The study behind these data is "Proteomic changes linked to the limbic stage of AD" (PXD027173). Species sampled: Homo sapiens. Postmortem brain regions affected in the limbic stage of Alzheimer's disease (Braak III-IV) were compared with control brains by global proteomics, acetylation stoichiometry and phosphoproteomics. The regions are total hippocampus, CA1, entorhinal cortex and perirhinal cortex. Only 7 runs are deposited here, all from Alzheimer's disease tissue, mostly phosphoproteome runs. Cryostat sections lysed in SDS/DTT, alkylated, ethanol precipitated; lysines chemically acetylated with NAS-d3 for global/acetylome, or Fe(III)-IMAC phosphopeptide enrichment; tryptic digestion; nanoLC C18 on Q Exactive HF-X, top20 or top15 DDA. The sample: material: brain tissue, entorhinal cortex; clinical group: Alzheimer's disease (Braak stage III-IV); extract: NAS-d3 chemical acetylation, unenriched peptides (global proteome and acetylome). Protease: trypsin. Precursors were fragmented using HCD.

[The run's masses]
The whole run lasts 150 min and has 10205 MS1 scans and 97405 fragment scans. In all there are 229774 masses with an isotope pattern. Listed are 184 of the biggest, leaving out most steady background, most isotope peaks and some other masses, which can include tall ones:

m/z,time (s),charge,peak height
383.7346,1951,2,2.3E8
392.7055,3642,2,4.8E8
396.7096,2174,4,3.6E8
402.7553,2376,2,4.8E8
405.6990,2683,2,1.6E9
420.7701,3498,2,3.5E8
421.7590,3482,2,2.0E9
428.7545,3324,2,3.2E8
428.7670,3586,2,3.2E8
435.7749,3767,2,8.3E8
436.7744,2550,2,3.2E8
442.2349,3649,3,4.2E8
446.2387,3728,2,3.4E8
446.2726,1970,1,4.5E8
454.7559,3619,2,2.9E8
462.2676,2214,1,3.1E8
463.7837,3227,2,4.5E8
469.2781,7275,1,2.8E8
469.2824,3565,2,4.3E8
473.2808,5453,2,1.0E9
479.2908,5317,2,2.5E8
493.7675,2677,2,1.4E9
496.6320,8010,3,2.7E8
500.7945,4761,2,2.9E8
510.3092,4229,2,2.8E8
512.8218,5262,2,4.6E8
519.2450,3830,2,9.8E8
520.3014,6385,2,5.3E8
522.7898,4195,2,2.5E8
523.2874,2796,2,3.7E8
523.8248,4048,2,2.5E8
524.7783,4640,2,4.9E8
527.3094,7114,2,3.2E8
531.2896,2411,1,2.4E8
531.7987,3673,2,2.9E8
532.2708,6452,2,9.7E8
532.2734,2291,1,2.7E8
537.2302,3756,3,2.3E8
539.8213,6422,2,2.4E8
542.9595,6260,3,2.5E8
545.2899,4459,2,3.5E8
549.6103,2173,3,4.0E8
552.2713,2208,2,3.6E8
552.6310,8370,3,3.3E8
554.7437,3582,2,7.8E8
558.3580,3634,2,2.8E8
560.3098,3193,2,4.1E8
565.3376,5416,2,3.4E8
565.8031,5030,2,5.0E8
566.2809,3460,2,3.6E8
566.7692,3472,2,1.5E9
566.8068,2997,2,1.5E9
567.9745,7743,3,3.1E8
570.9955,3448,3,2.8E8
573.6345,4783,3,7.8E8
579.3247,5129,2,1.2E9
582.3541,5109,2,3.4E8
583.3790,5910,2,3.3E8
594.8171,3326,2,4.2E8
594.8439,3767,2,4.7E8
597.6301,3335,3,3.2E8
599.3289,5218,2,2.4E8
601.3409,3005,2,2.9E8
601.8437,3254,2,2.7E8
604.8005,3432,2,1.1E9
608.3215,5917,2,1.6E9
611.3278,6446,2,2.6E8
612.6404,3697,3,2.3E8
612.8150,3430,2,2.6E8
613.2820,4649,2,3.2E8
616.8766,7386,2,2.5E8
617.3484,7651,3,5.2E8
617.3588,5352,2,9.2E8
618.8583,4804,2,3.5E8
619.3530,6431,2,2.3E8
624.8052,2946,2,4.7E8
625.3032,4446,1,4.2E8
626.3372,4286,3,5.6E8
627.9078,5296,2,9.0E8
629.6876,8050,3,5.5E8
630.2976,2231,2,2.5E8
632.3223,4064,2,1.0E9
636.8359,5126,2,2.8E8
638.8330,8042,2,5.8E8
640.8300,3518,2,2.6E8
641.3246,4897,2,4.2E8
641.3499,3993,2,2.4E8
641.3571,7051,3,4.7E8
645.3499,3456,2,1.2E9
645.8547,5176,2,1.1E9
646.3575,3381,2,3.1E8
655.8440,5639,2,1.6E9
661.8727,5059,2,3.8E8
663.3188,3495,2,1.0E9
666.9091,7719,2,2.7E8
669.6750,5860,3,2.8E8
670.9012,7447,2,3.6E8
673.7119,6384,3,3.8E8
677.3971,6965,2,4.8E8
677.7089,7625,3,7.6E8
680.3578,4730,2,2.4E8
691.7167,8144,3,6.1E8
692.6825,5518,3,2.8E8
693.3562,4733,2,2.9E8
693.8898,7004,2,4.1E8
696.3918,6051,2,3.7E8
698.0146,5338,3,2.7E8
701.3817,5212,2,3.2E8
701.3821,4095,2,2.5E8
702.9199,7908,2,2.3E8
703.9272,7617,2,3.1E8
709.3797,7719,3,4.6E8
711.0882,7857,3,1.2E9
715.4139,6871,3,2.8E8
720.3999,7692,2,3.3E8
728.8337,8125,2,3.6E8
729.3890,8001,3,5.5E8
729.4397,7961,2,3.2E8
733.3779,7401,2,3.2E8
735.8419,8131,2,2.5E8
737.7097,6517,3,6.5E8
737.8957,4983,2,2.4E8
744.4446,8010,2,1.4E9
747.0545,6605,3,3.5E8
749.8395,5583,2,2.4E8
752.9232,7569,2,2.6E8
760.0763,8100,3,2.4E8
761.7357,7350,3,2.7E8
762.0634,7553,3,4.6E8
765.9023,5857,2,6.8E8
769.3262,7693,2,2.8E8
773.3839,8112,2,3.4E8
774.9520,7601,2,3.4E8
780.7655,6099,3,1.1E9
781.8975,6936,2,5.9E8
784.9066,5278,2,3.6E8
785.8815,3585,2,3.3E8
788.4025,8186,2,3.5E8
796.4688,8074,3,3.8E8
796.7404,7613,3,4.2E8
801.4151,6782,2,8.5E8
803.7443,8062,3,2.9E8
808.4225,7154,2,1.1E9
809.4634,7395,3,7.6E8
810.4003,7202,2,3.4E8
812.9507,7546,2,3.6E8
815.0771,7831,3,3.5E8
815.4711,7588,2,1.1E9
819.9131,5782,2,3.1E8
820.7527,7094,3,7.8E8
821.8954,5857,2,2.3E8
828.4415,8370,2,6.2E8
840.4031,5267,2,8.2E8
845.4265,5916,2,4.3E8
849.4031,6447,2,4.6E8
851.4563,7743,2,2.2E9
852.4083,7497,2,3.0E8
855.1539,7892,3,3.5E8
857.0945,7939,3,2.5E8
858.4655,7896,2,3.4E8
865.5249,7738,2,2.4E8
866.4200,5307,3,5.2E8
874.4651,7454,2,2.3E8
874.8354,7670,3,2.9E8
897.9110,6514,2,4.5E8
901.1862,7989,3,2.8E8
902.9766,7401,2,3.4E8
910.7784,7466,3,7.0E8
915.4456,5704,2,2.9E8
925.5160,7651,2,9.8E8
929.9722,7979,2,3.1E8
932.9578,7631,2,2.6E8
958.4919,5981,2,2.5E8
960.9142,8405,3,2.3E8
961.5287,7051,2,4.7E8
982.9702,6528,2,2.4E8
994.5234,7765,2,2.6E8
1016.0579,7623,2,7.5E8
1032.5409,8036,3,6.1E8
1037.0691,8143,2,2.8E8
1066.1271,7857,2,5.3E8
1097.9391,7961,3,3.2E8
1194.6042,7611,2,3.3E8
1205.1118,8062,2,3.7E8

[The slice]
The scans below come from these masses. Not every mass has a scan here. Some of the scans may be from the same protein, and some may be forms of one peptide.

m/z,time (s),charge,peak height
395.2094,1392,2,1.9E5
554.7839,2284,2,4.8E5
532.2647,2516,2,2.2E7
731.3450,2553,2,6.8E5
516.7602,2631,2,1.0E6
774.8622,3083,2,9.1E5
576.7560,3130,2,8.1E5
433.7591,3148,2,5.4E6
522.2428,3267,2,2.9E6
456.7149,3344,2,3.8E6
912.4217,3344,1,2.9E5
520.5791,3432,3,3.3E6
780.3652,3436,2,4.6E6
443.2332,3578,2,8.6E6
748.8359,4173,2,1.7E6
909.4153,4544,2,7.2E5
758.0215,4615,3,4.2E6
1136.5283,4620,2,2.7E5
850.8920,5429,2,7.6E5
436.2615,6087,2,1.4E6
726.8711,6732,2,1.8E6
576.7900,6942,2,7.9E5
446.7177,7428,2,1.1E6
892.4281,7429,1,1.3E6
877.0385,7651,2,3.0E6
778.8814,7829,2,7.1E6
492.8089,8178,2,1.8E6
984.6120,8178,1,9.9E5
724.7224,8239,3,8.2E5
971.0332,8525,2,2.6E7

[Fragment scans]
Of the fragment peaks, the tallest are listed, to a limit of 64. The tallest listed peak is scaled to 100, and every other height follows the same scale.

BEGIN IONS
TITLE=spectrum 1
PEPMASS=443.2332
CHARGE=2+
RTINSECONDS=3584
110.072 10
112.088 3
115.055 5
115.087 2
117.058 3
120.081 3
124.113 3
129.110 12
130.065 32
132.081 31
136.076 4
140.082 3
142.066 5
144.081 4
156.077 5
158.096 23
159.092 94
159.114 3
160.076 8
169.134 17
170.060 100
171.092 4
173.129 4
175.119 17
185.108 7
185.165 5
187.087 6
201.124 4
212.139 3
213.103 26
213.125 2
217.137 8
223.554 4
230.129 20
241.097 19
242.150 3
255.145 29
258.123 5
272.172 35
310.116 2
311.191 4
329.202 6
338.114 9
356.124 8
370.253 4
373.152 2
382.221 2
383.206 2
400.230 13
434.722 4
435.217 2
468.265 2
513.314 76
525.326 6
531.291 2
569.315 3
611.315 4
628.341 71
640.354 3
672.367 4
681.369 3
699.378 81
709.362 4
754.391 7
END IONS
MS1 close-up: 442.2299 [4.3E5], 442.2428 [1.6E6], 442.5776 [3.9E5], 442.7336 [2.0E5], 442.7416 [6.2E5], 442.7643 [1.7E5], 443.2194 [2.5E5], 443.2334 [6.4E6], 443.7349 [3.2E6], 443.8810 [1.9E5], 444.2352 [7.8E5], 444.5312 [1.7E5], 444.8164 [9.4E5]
Sequence: WAPLENR
Confidence: confident, 99%
Runners-up: none close
Source protein: Integrator complex assembly factor WDR73 (WDR73, Q6P4I2)
Interpreted peaks: 175.12 is y1, 531.29 is y4, 628.34 is y5, 699.38 is y6, 258.12 is b2, 468.27 is b4, 611.32 is y5-NH3, 681.37 is y6-H2O, 230.13 is a2, 434.72 is precursor-NH3^2, 112.09 is R-NH3 immonium, 159.09 is W immonium

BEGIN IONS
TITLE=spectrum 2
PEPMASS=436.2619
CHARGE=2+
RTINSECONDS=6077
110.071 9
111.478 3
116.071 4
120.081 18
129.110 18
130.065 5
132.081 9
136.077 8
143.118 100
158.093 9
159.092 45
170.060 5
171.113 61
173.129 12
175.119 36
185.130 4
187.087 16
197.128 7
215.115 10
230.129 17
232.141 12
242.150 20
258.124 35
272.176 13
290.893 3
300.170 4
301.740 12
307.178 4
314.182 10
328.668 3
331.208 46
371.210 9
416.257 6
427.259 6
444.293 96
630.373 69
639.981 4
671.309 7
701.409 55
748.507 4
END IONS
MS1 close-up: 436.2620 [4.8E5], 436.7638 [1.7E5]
Sequence: GLAWIVGR
Confidence: confident, 99%
Runners-up: none close
Source protein: Glutathione S-transferase 3, mitochondrial (MGST3, O14880)
Interpreted peaks: 175.12 is y1, 232.14 is y2, 331.21 is y3, 444.29 is y4, 630.37 is y5, 701.41 is y6, 171.11 is b2, 242.15 is b3, 158.09 is y1-NH3, 215.12 is y2-NH3, 314.18 is y3-NH3, 307.18 is y5-NH3^2, 143.12 is a2, 427.26 is precursor-H2O^2, 185.13 is internal LA, 230.13 is internal AW-CO, 258.12 is internal AW, 272.18 is internal WI-CO, 300.17 is internal WI, 371.21 is internal LAW, 159.09 is W immonium

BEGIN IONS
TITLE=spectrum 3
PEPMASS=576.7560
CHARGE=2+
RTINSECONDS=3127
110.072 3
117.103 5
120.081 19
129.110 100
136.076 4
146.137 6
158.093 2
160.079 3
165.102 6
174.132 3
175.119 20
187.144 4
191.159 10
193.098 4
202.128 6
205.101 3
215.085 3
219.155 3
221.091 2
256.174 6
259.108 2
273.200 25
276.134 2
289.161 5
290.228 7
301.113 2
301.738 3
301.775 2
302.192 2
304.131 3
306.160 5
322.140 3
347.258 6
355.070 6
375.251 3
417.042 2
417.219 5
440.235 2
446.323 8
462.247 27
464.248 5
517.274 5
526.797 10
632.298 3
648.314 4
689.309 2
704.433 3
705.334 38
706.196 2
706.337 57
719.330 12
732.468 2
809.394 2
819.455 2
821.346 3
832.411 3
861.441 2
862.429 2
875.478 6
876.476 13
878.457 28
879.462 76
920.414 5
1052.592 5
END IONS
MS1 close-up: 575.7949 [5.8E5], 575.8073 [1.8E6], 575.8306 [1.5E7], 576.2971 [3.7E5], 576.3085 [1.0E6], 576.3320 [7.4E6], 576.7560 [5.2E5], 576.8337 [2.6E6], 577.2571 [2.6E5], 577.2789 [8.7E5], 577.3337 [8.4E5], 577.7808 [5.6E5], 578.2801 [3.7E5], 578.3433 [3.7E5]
Sequence: MTVEEQMER
Confidence: probable, 90%
Runners-up: none close
Source protein: Pleckstrin homology domain-containing family A member 5 (PLEKHA5, Q9HAU0)
Interpreted peaks: 175.12 is y1, 821.35 is y6, 920.41 is y7, 158.09 is y1-NH3, 215.09 is b2-H2O, 205.10 is a2

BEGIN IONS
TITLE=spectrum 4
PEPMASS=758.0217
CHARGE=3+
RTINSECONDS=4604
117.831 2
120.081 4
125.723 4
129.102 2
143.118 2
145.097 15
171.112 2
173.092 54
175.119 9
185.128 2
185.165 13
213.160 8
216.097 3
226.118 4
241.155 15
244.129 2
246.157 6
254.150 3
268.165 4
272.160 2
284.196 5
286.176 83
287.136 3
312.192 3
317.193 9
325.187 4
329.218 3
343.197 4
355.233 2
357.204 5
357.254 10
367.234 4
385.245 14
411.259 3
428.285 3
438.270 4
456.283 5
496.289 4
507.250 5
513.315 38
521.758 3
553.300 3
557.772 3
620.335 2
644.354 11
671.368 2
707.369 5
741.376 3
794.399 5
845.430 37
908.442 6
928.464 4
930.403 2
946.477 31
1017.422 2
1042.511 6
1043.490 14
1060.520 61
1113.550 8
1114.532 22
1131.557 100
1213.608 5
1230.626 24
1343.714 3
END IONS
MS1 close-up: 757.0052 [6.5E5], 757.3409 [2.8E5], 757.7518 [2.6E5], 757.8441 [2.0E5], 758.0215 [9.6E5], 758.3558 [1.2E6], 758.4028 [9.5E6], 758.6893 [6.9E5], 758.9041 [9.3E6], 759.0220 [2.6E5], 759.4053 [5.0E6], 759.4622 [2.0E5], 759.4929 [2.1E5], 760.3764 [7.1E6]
Sequence: GVSGDRDENSFSLNSSISSSAR
Confidence: probable, 90%
Runners-up: none close
Source protein: Microtubule-associated protein 2 (MAP2, P11137)
Interpreted peaks: 175.12 is y1, 246.16 is y2, 507.25 is y5, 620.34 is y6, 707.37 is y7, 794.40 is y8, 908.44 is y9, 244.13 is b3, 1017.42 is b10, 226.12 is b3-H2O, 129.10 is a2, 120.08 is F immonium

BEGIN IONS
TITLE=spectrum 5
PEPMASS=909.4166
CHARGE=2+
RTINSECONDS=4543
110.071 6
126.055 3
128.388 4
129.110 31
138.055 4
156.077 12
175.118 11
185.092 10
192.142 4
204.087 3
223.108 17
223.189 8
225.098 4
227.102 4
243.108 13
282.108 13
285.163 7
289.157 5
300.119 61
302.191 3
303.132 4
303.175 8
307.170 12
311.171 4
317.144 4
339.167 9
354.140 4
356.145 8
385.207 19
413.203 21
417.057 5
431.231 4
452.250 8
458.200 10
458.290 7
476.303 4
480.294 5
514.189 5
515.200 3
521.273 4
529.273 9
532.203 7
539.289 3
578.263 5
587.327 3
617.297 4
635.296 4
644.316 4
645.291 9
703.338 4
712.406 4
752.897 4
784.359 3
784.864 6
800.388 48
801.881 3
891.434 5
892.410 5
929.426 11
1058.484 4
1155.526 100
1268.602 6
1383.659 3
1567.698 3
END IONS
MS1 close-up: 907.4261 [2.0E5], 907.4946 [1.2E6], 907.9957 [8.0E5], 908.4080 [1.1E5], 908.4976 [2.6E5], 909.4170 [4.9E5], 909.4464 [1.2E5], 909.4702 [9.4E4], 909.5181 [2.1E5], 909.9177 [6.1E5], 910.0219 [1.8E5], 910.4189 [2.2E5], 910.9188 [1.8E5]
Sequence: SYPSDLPEEPSSPQER
Confidence: confident, 99%
Runners-up: none close
Source protein: Microtubule-associated protein 2 (MAP2, P11137)
Interpreted peaks: 175.12 is y1, 529.27 is y4, 703.34 is y6, 800.39 is y7, 929.43 is y8, 1058.48 is y9, 1155.53 is y10, 578.26 is y10^2, 1268.60 is y11, 1383.66 is y12, 1567.70 is y14, 784.36 is y14^2, 532.20 is b5-H2O, 645.29 is b6-H2O, 223.11 is a2, 282.11 is internal PSD-H2O, 300.12 is internal PSD, 356.15 is internal PEE, 413.20 is internal PSDL, 784.86 is y14^2 isotope

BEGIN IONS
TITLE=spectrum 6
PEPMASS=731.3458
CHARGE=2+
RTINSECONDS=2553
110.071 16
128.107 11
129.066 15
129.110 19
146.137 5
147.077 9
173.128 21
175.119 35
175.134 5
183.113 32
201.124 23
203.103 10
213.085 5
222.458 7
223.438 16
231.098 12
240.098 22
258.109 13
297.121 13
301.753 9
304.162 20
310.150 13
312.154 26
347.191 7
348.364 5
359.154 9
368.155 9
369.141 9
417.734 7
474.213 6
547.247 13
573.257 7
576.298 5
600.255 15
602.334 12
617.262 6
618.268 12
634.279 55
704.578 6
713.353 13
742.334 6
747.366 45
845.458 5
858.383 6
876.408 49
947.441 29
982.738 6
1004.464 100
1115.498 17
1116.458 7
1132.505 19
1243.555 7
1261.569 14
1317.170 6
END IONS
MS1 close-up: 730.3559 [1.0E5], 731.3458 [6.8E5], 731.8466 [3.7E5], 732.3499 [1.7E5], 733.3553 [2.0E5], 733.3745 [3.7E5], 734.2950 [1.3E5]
Sequence: VTEQGAELSNEER
Confidence: confident, 99%
Runners-up: none close
Source protein: 14-3-3 protein zeta/delta (YWHAZ, P63104) (or a close relative)
Interpreted peaks: 175.12 is y1, 304.16 is y2, 547.25 is y4, 634.28 is y5, 747.37 is y6, 876.41 is y7, 947.44 is y8, 1004.46 is y9, 1261.57 is y11, 201.12 is b2, 1115.50 is y10-NH3, 1243.56 is y11-H2O, 183.11 is b2-H2O, 312.15 is b3-H2O, 173.13 is a2, 129.07 is internal GA, 203.10 is internal TE-CO, 213.09 is internal TE-H2O, 231.10 is internal TE, 240.10 is internal EQ-H2O, 258.11 is internal EQ, 359.15 is internal TEQ

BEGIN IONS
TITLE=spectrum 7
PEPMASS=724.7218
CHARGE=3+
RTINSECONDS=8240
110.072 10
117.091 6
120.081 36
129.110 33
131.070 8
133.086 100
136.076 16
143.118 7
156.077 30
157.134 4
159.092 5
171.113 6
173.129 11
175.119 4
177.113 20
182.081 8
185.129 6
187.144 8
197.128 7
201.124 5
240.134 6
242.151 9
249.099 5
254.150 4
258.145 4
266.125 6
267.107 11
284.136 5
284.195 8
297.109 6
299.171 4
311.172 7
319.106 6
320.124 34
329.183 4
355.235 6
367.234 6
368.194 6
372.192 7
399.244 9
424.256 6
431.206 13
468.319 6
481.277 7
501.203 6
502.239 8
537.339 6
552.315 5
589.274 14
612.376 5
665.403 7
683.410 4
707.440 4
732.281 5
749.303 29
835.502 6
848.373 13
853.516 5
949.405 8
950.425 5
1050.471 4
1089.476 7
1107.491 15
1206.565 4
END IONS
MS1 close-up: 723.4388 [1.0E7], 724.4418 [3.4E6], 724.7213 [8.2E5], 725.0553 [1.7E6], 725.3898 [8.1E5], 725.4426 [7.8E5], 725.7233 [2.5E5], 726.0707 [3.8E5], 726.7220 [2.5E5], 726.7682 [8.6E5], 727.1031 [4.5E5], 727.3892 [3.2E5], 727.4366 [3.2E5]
Sequence: GALGSIALLGLVGTTVC(+57.02)SAFQH
Confidence: confident, 99%
Runners-up: none close
Source protein: Glutathione S-transferase 3, mitochondrial (MGST3, O14880)
Interpreted peaks: 156.08 is y1, 284.14 is y2, 431.21 is y3, 502.24 is y4, 589.27 is y5, 749.30 is y6, 848.37 is y7, 1050.47 is y9, 1107.49 is y10, 1206.57 is y11, 242.15 is b3, 299.17 is b4, 683.41 is b8, 853.52 is b10, 266.13 is y2-H2O, 267.11 is y2-NH3, 732.28 is y6-NH3, 1089.48 is y10-H2O, 368.19 is b5-H2O, 481.28 is b6-H2O, 552.32 is b7-H2O, 665.40 is b8-H2O, 835.50 is b10-H2O, 240.13 is internal LGS-H2O, 258.15 is internal LGS, 319.11 is internal C(+57.02)SA, 329.18 is internal ALGS, 355.24 is internal ALLG, 110.07 is H immonium, 120.08 is F immonium

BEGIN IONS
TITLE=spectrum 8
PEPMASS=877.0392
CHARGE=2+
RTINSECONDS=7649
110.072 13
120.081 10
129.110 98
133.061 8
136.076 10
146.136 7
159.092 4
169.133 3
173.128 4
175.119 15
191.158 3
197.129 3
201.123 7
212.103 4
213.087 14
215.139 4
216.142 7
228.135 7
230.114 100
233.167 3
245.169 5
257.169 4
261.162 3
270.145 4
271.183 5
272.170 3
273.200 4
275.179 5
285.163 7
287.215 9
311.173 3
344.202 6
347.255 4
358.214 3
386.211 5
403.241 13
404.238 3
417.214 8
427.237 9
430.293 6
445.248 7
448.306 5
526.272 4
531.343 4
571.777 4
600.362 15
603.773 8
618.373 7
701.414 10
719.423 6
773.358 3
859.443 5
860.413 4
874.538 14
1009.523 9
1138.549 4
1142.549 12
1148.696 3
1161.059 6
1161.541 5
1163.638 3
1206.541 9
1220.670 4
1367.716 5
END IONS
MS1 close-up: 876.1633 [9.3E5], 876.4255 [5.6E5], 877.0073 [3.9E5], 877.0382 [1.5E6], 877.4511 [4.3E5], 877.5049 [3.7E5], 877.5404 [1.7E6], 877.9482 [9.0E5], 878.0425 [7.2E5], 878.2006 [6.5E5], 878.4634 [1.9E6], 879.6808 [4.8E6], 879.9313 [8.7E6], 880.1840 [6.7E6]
Sequence: unassigned

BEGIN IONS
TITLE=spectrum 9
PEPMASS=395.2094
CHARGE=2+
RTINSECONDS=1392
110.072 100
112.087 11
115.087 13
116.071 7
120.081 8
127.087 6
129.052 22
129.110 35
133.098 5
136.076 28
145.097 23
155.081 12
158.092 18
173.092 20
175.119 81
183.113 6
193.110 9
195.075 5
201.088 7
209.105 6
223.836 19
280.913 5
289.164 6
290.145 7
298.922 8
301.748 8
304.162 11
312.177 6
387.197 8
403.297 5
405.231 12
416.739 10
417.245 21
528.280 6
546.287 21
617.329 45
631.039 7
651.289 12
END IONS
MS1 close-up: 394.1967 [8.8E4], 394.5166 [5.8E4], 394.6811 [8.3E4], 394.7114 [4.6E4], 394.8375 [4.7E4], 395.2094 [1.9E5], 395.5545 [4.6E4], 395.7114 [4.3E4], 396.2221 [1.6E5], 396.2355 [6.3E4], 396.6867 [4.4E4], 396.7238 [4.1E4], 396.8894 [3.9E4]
Sequence: ATAELER
Confidence: confident, 98%
Runners-up: none close
Source protein: Pleckstrin homology domain-containing family A member 5 (PLEKHA5, Q9HAU0)
Interpreted peaks: 175.12 is y1, 304.16 is y2, 417.25 is y3, 546.29 is y4, 617.33 is y5, 173.09 is b2, 158.09 is y1-NH3, 528.28 is y4-H2O, 155.08 is b2-H2O, 145.10 is a2, 201.09 is internal AE, 112.09 is R-NH3 immonium

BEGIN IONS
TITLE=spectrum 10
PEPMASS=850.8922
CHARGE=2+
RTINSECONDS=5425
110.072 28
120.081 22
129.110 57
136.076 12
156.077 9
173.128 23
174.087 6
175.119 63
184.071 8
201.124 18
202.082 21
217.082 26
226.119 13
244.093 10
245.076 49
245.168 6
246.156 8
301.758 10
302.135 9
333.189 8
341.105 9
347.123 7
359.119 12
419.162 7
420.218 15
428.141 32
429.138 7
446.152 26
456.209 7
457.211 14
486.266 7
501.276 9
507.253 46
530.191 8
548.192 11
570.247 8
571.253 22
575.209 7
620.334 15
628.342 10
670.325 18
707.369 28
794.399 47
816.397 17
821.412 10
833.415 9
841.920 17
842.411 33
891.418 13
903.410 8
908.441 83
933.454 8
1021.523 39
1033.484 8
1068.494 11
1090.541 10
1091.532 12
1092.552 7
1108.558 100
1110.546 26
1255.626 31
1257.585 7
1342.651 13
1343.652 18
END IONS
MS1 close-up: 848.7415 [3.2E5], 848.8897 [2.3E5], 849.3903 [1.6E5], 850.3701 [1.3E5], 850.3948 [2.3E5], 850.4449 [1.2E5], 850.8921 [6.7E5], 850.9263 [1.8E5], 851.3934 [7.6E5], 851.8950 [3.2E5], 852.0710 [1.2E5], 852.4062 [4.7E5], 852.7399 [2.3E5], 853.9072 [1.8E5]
Relative to scan 4, the neutral mass is about 571.27 Da lighter. The peaks in common include scan 4's y1, y2, y5, y6, y7, y8 and y9. Shifted by that mass: that scan's b10 to 446.15 (b4 here).
Sequence: DENSFSLNSSISSSAR
Confidence: confident, 99%
Runners-up: none close
Source protein: Microtubule-associated protein 2 (MAP2, P11137)
Interpreted peaks: 175.12 is y1, 246.16 is y2, 333.19 is y3, 420.22 is y4, 507.25 is y5, 620.33 is y6, 707.37 is y7, 794.40 is y8, 908.44 is y9, 1021.52 is y10, 1108.56 is y11, 1255.63 is y12, 1342.65 is y13, 245.08 is b2, 359.12 is b3, 446.15 is b4, 891.42 is y9-NH3, 1090.54 is y11-H2O, 1091.53 is y11-NH3, 341.11 is b3-H2O, 428.14 is b4-H2O, 575.21 is b5-H2O, 217.08 is a2, 173.13 is internal SL-CO, 174.09 is internal NS-CO, 184.07 is internal NS-H2O, 201.12 is internal SL, 202.08 is internal NS, 244.09 is internal EN, 120.08 is F immonium, 1343.65 is y13 isotope

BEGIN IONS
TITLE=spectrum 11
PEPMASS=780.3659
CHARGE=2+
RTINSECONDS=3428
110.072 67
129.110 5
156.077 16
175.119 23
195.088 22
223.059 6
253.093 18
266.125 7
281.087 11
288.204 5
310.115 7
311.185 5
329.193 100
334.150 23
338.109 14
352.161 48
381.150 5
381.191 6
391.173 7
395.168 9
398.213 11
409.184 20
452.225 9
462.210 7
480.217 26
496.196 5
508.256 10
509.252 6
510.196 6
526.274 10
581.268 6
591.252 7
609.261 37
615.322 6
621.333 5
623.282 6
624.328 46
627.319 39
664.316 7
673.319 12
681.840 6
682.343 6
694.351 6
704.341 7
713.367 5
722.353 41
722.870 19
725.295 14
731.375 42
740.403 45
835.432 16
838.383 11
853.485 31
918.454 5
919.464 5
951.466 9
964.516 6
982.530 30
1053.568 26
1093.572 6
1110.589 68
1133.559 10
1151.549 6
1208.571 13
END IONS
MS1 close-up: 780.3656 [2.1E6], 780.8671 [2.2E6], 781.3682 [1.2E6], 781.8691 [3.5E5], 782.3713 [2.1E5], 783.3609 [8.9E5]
Sequence: VDHGAEIITQS(+79.97)PGR
Confidence: confident, 99%
Runners-up: none close
Source protein: Microtubule-associated protein 2 (MAP2, P11137)
Interpreted peaks: 175.12 is y1, 329.19 is y3, 496.20 is y4, 725.30 is y6, 838.38 is y7, 951.47 is y8, 1151.55 is y10, 1208.57 is y11, 673.32 is y12^2, 352.16 is b3, 409.18 is b4, 480.22 is b5, 609.26 is b6, 722.35 is b7, 835.43 is b8, 311.19 is y3-H2O, 398.21 is y4-H3PO4, 526.27 is y5-H3PO4, 627.32 is y6-H3PO4, 740.40 is y7-H3PO4, 853.49 is y8-H3PO4, 982.53 is y9-H3PO4, 1053.57 is y10-H3PO4, 1110.59 is y11-H3PO4, 624.33 is y12-H3PO4^2, 664.32 is y12-H2O^2, 681.84 is y13-H3PO4^2, 334.15 is b3-H2O, 391.17 is b4-H2O, 462.21 is b5-H2O, 591.25 is b6-H2O, 704.34 is b7-H2O, 1133.56 is b11-H3PO4, 381.19 is a4, 452.23 is a5, 581.27 is a6, 694.35 is a7, 731.38 is precursor-H3PO4^2, 195.09 is internal HG, 253.09 is internal DH, 266.13 is internal HGA, 310.12 is internal DHG, 381.15 is internal DHGA, 395.17 is internal HGAE, 510.20 is internal ITQS(+79.97), 110.07 is H immonium, 682.34 is y13-H3PO4^2 isotope

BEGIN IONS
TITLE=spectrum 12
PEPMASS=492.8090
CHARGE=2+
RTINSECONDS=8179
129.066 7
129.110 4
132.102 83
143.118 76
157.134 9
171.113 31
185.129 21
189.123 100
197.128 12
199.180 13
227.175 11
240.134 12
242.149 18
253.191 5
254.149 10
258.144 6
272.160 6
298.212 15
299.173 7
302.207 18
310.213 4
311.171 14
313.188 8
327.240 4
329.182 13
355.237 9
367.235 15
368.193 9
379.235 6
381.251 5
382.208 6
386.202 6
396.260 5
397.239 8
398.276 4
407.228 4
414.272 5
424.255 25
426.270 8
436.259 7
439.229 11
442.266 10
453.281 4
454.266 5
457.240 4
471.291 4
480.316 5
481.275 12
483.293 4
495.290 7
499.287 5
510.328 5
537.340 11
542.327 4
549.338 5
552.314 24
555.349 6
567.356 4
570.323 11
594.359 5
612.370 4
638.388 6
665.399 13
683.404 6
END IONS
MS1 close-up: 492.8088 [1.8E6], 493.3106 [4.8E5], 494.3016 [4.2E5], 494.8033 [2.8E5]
Relative to scan 7, the neutral mass is about 1187.54 Da lighter. The peaks in common include scan 7's b3, b4 and b8.
Sequence: GALGSIALLGL
Confidence: confident, 99%
Runners-up: none close
Source protein: Glutathione S-transferase 3, mitochondrial (MGST3, O14880)
Interpreted peaks: 132.10 is y1, 189.12 is y2, 302.21 is y3, 129.07 is b2, 242.15 is b3, 299.17 is b4, 386.20 is b5, 499.29 is b6, 570.32 is b7, 683.40 is b8, 171.11 is y2-H2O, 368.19 is b5-H2O, 481.28 is b6-H2O, 552.31 is b7-H2O, 665.40 is b8-H2O, 471.29 is a6, 542.33 is a7, 240.13 is internal LGS-H2O, 254.15 is internal SIA-H2O, 258.14 is internal LGS, 272.16 is internal SIA, 298.21 is internal IAL, 329.18 is internal ALGS

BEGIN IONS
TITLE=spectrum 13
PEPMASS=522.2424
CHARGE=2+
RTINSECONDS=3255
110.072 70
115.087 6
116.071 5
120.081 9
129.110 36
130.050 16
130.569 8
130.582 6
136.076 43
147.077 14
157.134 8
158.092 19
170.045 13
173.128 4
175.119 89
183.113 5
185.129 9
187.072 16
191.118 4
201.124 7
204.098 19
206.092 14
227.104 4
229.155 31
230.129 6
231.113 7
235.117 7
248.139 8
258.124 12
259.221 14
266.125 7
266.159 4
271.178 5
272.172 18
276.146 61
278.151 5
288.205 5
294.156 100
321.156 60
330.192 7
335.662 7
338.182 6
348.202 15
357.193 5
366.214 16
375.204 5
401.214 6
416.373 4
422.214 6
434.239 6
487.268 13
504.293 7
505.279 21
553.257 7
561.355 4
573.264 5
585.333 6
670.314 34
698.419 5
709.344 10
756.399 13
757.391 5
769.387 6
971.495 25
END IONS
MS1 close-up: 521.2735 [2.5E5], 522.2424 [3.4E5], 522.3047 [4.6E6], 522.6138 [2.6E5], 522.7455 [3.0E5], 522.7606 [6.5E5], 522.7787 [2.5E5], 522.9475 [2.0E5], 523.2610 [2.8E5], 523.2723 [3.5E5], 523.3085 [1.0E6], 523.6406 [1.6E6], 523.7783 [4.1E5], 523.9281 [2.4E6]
Sequence: HQGVMVGMGQ
Confidence: probable, 90%
Runners-up: none close
Source protein: Actin, cytoplasmic 1 (ACTB, P60709) (or a close relative)
Interpreted peaks: 147.08 is y1, 204.10 is y2, 266.13 is b2, 422.21 is b4, 553.26 is b5, 709.34 is b7, 130.05 is y1-NH3, 187.07 is y2-NH3, 110.07 is H immonium

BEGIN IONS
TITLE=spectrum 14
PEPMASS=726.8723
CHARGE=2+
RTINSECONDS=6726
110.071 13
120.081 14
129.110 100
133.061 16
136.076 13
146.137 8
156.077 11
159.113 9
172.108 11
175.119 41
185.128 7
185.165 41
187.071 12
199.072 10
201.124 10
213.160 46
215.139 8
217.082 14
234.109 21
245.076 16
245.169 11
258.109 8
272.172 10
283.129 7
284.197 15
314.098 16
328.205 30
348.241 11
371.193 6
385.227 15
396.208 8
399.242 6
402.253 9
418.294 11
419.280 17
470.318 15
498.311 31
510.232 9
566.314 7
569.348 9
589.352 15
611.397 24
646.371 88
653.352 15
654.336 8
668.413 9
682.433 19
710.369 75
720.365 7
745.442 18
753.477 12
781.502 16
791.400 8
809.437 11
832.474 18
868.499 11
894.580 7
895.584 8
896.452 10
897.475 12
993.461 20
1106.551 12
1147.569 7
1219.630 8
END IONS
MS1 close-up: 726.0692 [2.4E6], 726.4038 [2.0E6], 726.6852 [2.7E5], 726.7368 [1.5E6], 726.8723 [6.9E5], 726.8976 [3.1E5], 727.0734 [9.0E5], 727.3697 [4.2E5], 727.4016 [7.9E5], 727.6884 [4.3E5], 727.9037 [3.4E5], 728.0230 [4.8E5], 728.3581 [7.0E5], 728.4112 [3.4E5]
Sequence: GHDLSPLASDILTN
Confidence: probable, 90%
Runners-up: none close
Source protein: Microtubule-associated protein 2 (MAP2, P11137)
Interpreted peaks: 133.06 is y1, 234.11 is y2, 510.23 is b5, 720.37 is b7, 791.40 is b8, 396.21 is b8^2, 993.46 is b10, 1106.55 is b11, 1219.63 is b12, 217.08 is y2-NH3, 110.07 is H immonium

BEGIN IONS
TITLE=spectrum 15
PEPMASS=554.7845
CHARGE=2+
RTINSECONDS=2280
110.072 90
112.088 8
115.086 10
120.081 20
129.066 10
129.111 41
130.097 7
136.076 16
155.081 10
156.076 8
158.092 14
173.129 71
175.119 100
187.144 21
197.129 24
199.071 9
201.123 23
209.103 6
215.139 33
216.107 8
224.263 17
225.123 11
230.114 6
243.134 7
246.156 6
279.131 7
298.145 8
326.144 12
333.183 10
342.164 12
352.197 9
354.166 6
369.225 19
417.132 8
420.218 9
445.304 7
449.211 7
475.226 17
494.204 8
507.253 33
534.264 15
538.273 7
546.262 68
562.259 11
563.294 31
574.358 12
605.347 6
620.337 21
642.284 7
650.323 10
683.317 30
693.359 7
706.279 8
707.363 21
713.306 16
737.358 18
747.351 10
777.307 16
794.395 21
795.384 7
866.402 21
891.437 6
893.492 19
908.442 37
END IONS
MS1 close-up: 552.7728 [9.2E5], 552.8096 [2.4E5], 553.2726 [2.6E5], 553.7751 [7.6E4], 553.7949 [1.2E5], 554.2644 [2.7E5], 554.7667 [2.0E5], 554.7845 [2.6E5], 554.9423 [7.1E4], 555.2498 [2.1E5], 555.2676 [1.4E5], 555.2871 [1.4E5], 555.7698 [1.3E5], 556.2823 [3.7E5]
Compared with scan 10, the neutral mass is about 592.22 Da lighter. The peaks in common include scan 10's y2, y3, y4, y5, y6, y7, y8 and y9.
Sequence: SLNSSISSSAR
Confidence: confident, 99%
Runners-up: none close
Source protein: Microtubule-associated protein 2 (MAP2, P11137)
Interpreted peaks: 175.12 is y1, 246.16 is y2, 333.18 is y3, 420.22 is y4, 507.25 is y5, 620.34 is y6, 707.36 is y7, 794.40 is y8, 908.44 is y9, 201.12 is b2, 158.09 is y1-NH3, 298.15 is b3-NH3, 173.13 is a2, 546.26 is precursor-NH3^2, 112.09 is R-NH3 immonium

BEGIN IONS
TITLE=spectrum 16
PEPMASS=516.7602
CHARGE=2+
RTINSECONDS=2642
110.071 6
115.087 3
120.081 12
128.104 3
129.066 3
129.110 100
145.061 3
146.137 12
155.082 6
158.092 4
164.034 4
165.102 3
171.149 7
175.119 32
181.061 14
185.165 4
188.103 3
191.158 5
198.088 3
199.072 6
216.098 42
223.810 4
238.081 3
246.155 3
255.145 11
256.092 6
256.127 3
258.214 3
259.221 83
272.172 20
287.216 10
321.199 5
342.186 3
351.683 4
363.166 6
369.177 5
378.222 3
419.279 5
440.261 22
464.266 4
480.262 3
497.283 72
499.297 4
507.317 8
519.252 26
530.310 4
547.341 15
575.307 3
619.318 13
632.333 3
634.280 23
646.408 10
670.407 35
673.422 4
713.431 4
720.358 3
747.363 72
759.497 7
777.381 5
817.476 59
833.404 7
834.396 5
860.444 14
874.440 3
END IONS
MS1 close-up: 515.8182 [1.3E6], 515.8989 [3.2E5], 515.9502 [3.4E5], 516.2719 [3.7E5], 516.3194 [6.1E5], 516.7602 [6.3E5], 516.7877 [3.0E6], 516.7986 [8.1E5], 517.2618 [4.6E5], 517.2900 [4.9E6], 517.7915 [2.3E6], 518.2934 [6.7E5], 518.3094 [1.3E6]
Sequence: GTPGTPSYPR
Confidence: probable, 85%
Runners-up: other - unlikely, 15%
Source protein: Microtubule-associated protein 2 (MAP2, P11137)
Interpreted peaks: 175.12 is y1, 272.17 is y2, 619.32 is y5, 720.36 is y6, 777.38 is y7, 874.44 is y8, 256.13 is b3, 158.09 is y1-NH3, 255.15 is y2-NH3, 351.68 is y6-H2O^2

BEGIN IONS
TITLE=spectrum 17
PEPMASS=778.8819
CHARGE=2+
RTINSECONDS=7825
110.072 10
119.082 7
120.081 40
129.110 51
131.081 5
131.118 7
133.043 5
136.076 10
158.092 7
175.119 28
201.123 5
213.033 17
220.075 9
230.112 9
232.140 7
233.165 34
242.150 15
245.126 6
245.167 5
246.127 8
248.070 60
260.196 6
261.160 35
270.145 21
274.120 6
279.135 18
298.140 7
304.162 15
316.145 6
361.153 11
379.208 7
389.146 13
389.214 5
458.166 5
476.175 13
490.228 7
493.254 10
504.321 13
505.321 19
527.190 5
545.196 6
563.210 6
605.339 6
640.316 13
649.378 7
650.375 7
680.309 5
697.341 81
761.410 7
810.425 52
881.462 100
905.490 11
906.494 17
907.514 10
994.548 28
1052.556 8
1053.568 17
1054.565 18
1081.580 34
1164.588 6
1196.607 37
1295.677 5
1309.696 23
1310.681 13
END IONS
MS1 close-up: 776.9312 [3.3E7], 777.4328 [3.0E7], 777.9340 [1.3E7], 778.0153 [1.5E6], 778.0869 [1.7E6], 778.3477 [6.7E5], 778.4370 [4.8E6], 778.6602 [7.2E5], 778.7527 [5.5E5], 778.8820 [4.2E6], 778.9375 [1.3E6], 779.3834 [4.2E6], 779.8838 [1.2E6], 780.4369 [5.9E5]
Sequence: SC(+57.02)LDSIALGFNFGR
Confidence: confident, 99%
Runners-up: none close
Source protein: Microtubule-associated protein 2 (MAP2, P11137)
Interpreted peaks: 175.12 is y1, 232.14 is y2, 379.21 is y3, 493.25 is y4, 640.32 is y5, 697.34 is y6, 810.43 is y7, 881.46 is y8, 994.55 is y9, 1081.58 is y10, 1196.61 is y11, 1309.70 is y12, 248.07 is b2, 361.15 is b3, 476.18 is b4, 563.21 is b5, 158.09 is y1-NH3, 680.31 is y6-NH3, 458.17 is b4-H2O, 545.20 is b5-H2O, 220.08 is a2, 201.12 is internal SI, 242.15 is internal ALG, 246.13 is internal C(+57.02)L-CO, 274.12 is internal C(+57.02)L, 389.15 is internal C(+57.02)LD, 120.08 is F immonium, 133.04 is C(cam) immonium

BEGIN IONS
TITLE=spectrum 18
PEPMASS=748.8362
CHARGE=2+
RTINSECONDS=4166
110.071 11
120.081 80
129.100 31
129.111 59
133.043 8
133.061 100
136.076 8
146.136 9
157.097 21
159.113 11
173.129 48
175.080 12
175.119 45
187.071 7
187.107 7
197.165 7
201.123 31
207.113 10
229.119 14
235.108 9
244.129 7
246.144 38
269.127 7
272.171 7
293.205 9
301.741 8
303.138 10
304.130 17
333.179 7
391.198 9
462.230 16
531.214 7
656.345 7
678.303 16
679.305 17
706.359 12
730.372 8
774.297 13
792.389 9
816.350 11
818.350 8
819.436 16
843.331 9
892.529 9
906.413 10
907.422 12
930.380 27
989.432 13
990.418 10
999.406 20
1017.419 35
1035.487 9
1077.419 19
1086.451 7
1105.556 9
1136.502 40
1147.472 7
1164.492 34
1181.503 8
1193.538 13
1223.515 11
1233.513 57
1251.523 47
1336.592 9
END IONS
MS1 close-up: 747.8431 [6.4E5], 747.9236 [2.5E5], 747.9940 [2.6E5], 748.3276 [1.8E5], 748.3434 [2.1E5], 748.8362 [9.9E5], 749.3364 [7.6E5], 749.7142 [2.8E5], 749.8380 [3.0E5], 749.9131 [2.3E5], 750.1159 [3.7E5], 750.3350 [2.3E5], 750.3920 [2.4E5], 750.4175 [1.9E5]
Against scan 4, this peptide measures about 775.39 Da lighter. Shared peaks include that scan's b3 and b10. Shifted by that mass: scan 4's y9 to 133.06 (y1 here).
Sequence: GVSGDRDENSFSLN
Confidence: confident, 99%
Runners-up: none close
Source protein: Microtubule-associated protein 2 (MAP2, P11137)
Interpreted peaks: 133.06 is y1, 246.14 is y2, 333.18 is y3, 157.10 is b2, 244.13 is b3, 816.35 is b8, 930.38 is b9, 1017.42 is b10, 1164.49 is b11, 1251.52 is b12, 229.12 is y2-NH3, 462.23 is y4-H2O, 999.41 is b10-H2O, 1147.47 is b11-NH3, 1233.51 is b12-H2O, 129.10 is a2, 989.43 is a10, 1136.50 is a11, 159.11 is internal VS-CO, 173.13 is internal SL-CO, 187.11 is internal VS, 201.12 is internal SL, 207.11 is internal SF-CO, 235.11 is internal SF, 120.08 is F immonium

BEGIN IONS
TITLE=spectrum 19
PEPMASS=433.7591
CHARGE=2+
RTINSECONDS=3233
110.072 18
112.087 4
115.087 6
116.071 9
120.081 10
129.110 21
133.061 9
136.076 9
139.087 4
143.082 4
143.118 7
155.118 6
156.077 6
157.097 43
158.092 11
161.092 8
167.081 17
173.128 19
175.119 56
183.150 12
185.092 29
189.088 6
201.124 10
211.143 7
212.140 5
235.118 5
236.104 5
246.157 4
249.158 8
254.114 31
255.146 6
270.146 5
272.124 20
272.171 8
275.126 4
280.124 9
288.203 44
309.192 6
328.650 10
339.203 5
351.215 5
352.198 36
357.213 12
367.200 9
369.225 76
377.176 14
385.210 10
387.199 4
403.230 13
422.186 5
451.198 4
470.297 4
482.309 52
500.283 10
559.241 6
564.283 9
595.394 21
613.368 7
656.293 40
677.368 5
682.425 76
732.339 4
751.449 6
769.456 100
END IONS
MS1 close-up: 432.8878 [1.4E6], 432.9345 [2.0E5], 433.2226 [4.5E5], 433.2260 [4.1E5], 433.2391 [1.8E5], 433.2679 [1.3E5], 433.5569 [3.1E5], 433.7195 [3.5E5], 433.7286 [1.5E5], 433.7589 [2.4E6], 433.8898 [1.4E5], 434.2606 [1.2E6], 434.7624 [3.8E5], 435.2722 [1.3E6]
Sequence: PSSILPPR
Confidence: confident, 99%
Runners-up: none close
Source protein: Microtubule-associated protein 2 (MAP2, P11137)
Interpreted peaks: 175.12 is y1, 272.17 is y2, 369.23 is y3, 482.31 is y4, 595.39 is y5, 682.43 is y6, 769.46 is y7, 185.09 is b2, 272.12 is b3, 385.21 is b4, 158.09 is y1-NH3, 255.15 is y2-NH3, 351.22 is y3-H2O, 352.20 is y3-NH3, 751.45 is y7-H2O, 167.08 is b2-H2O, 254.11 is b3-H2O, 367.20 is b4-H2O, 157.10 is a2, 357.21 is a4, 173.13 is internal SI-CO, 183.15 is internal LP-CO, 201.12 is internal SI, 211.14 is internal LP, 112.09 is R-NH3 immonium

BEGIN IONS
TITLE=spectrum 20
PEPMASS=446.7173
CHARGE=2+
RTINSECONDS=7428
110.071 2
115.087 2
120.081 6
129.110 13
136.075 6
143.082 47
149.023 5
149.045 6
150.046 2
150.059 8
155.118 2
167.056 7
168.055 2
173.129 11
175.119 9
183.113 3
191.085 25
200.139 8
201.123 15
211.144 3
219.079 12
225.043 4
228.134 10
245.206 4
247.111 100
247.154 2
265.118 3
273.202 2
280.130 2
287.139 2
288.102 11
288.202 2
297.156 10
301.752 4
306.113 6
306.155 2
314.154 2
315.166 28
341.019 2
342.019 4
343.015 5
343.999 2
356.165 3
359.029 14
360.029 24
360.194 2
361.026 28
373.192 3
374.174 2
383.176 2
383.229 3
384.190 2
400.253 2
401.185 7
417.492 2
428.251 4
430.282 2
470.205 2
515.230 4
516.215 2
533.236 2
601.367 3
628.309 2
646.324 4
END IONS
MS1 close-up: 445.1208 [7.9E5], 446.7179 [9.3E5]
Sequence: SMSINLPM
Confidence: confident, 98%
Runners-up: none close
Source protein: Microtubule-associated protein 2 (MAP2, P11137)
Interpreted peaks: 150.06 is y1, 247.11 is y2, 360.19 is y3, 219.08 is b2, 306.11 is b3, 533.24 is b5, 646.32 is b6, 288.10 is b3-H2O, 401.19 is b4-H2O, 515.23 is b5-H2O, 516.22 is b5-NH3, 628.31 is b6-H2O, 191.09 is a2, 297.16 is internal SIN-H2O, 315.17 is internal SIN, 428.25 is internal SINL

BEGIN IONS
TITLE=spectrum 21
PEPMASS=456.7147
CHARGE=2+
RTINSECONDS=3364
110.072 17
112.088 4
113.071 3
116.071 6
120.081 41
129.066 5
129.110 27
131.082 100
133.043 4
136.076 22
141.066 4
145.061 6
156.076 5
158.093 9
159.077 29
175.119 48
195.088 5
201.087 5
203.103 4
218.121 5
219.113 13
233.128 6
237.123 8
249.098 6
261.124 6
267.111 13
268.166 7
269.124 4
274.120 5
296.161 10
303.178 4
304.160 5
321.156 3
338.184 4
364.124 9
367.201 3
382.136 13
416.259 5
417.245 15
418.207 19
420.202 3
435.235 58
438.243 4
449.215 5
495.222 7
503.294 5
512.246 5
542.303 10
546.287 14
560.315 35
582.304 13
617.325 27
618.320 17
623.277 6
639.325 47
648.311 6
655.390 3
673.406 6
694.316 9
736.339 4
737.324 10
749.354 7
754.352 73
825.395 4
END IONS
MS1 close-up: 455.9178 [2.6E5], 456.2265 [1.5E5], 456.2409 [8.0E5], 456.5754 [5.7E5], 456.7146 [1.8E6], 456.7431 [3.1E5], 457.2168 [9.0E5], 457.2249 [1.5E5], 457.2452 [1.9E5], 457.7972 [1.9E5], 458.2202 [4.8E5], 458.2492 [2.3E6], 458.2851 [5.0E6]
Sequence: SAN(+0.98)GFPYR
Confidence: confident, 99%
Runners-up: none close
Source protein: Microtubule-associated protein 2 (MAP2, P11137)
Interpreted peaks: 175.12 is y1, 338.18 is y2, 435.24 is y3, 582.30 is y4, 639.33 is y5, 754.35 is y6, 825.40 is y7, 159.08 is b2, 158.09 is y1-NH3, 321.16 is y2-NH3, 418.21 is y3-NH3, 737.32 is y6-NH3, 141.07 is b2-H2O, 131.08 is a2, 233.13 is internal PY-CO, 261.12 is internal PY, 112.09 is R-NH3 immonium, 120.08 is F immonium, 136.08 is Y immonium

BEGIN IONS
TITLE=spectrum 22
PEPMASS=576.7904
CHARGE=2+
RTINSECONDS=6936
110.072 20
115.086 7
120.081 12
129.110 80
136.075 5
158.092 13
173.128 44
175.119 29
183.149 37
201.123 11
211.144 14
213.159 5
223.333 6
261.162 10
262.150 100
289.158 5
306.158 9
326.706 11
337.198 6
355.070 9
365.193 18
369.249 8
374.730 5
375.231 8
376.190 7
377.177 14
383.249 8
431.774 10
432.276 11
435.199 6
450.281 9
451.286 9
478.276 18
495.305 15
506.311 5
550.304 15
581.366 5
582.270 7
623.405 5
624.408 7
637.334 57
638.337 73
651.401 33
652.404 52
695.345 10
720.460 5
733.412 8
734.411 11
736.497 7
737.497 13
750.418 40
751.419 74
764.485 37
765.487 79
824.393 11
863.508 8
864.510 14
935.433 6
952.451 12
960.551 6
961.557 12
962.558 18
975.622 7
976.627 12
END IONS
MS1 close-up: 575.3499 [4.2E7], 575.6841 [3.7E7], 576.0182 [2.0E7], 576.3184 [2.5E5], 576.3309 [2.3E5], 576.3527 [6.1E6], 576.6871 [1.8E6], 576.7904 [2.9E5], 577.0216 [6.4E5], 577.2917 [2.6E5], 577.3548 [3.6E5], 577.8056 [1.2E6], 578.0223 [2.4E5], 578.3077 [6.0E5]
Sequence: SIQELFEMR
Confidence: probable, 90%
Runners-up: none close
Source protein: Microtubule-associated protein 2 (MAP2, P11137)
Interpreted peaks: 175.12 is y1, 306.16 is y2, 435.20 is y3, 582.27 is y4, 695.35 is y5, 824.39 is y6, 952.45 is y7, 201.12 is b2, 158.09 is y1-NH3, 935.43 is y7-NH3, 173.13 is a2, 120.08 is F immonium

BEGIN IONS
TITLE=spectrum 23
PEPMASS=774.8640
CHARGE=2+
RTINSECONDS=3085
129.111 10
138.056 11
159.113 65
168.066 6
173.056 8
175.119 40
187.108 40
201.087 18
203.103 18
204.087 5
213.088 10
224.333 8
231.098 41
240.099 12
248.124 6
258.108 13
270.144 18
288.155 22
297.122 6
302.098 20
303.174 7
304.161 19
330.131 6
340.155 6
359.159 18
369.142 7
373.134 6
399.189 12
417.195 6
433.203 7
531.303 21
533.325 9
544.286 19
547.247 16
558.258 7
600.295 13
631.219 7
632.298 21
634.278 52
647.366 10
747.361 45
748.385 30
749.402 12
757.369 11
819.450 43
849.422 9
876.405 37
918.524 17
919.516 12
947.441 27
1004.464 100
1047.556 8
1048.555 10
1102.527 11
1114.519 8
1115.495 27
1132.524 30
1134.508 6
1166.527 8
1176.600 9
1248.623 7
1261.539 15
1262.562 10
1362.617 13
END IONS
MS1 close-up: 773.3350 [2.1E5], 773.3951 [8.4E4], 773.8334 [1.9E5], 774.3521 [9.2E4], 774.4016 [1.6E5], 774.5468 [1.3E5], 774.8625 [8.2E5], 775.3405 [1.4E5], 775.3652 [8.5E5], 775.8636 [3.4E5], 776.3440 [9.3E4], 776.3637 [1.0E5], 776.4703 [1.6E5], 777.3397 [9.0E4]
Against scan 6, this peptide measures about 87.04 Da heavier. Shared peaks include scan 6's y1, y2, y4, y5, y6, y7, y8 and y9. Shifted by that mass: that scan's b2 to 288.16 (b3 here).
Sequence: SVTEQGAELSNEER
Confidence: confident, 99%
Runners-up: none close
Source protein: 14-3-3 protein zeta/delta (YWHAZ, P63104)
Interpreted peaks: 175.12 is y1, 304.16 is y2, 433.20 is y3, 547.25 is y4, 634.28 is y5, 747.36 is y6, 876.41 is y7, 947.44 is y8, 1004.46 is y9, 1132.52 is y10, 1362.62 is y12, 187.11 is b2, 288.16 is b3, 417.20 is b4, 1114.52 is y10-H2O, 1115.50 is y10-NH3, 270.14 is b3-H2O, 399.19 is b4-H2O, 159.11 is a2, 201.09 is internal AE, 203.10 is internal TE-CO, 213.09 is internal TE-H2O, 231.10 is internal TE, 240.10 is internal EQ-H2O, 258.11 is internal EQ, 359.16 is internal TEQ, 373.13 is internal NEE

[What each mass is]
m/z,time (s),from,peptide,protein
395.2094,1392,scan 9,ATAELER,PLEKHA5
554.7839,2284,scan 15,SLNSSISSSAR,MAP2
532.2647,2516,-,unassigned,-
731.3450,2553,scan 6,VTEQGAELSNEER,YWHAZ (or a close relative)
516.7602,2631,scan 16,GTPGTPSYPR,MAP2
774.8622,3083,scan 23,SVTEQGAELSNEER,YWHAZ
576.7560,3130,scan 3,MTVEEQMER,PLEKHA5
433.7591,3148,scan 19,PSSILPPR,MAP2
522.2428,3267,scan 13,HQGVMVGMGQ,ACTB (or a close relative)
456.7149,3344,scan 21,SAN(+0.98)GFPYR,MAP2
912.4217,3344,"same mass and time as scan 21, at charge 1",SAN(+0.98)GFPYR,MAP2
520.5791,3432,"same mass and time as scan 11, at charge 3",VDHGAEIITQS(+79.97)PGR,MAP2
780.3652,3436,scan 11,VDHGAEIITQS(+79.97)PGR,MAP2
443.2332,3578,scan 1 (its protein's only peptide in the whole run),WAPLENR,WDR73 (rests on one peptide)
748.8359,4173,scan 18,GVSGDRDENSFSLN,MAP2
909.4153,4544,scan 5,SYPSDLPEEPSSPQER,MAP2
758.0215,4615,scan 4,GVSGDRDENSFSLNSSISSSAR,MAP2
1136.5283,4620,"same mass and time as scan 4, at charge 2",GVSGDRDENSFSLNSSISSSAR,MAP2
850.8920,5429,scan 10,DENSFSLNSSISSSAR,MAP2
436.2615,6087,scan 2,GLAWIVGR,MGST3
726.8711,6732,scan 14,GHDLSPLASDILTN,MAP2
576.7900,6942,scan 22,SIQELFEMR,MAP2
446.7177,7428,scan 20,SMSINLPM,MAP2
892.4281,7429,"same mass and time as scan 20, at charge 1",SMSINLPM,MAP2
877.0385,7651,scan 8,unassigned,-
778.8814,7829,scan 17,SC(+57.02)LDSIALGFNFGR,MAP2
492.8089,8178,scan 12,GALGSIALLGL,MGST3
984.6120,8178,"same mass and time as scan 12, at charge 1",GALGSIALLGL,MGST3
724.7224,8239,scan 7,GALGSIALLGLVGTTVC(+57.02)SAFQH,MGST3
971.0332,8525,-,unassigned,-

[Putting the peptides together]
- Scans 2, 7 and 12: 3 peptides of Glutathione S-transferase 3, mitochondrial (MGST3, O14880). These scans cover residues 90-97 and 115-136 of its 152 residues.
- Scans 3 and 9: 2 peptides of Pleckstrin homology domain-containing family A member 5 (PLEKHA5, Q9HAU0). These scans cover residues 711-717 and 900-908 of its 1116 residues.
- Scans 4, 5, 10, 11, 14, 15, 16, 17, 18, 19, 20, 21 and 22: 13 peptides of Microtubule-associated protein 2 (MAP2, P11137). These scans cover residues 44-51, 532-540, 643-658, 699-734, 1544-1551, 1553-1574, 1615-1624 and 1772-1785 of its 1827 residues.
- Scans 6 and 23: 2 peptides of 14-3-3 protein zeta/delta (YWHAZ, P63104). These scans cover residues 28-41 of its 245 residues. 1 of the peptides could also come from a close relative.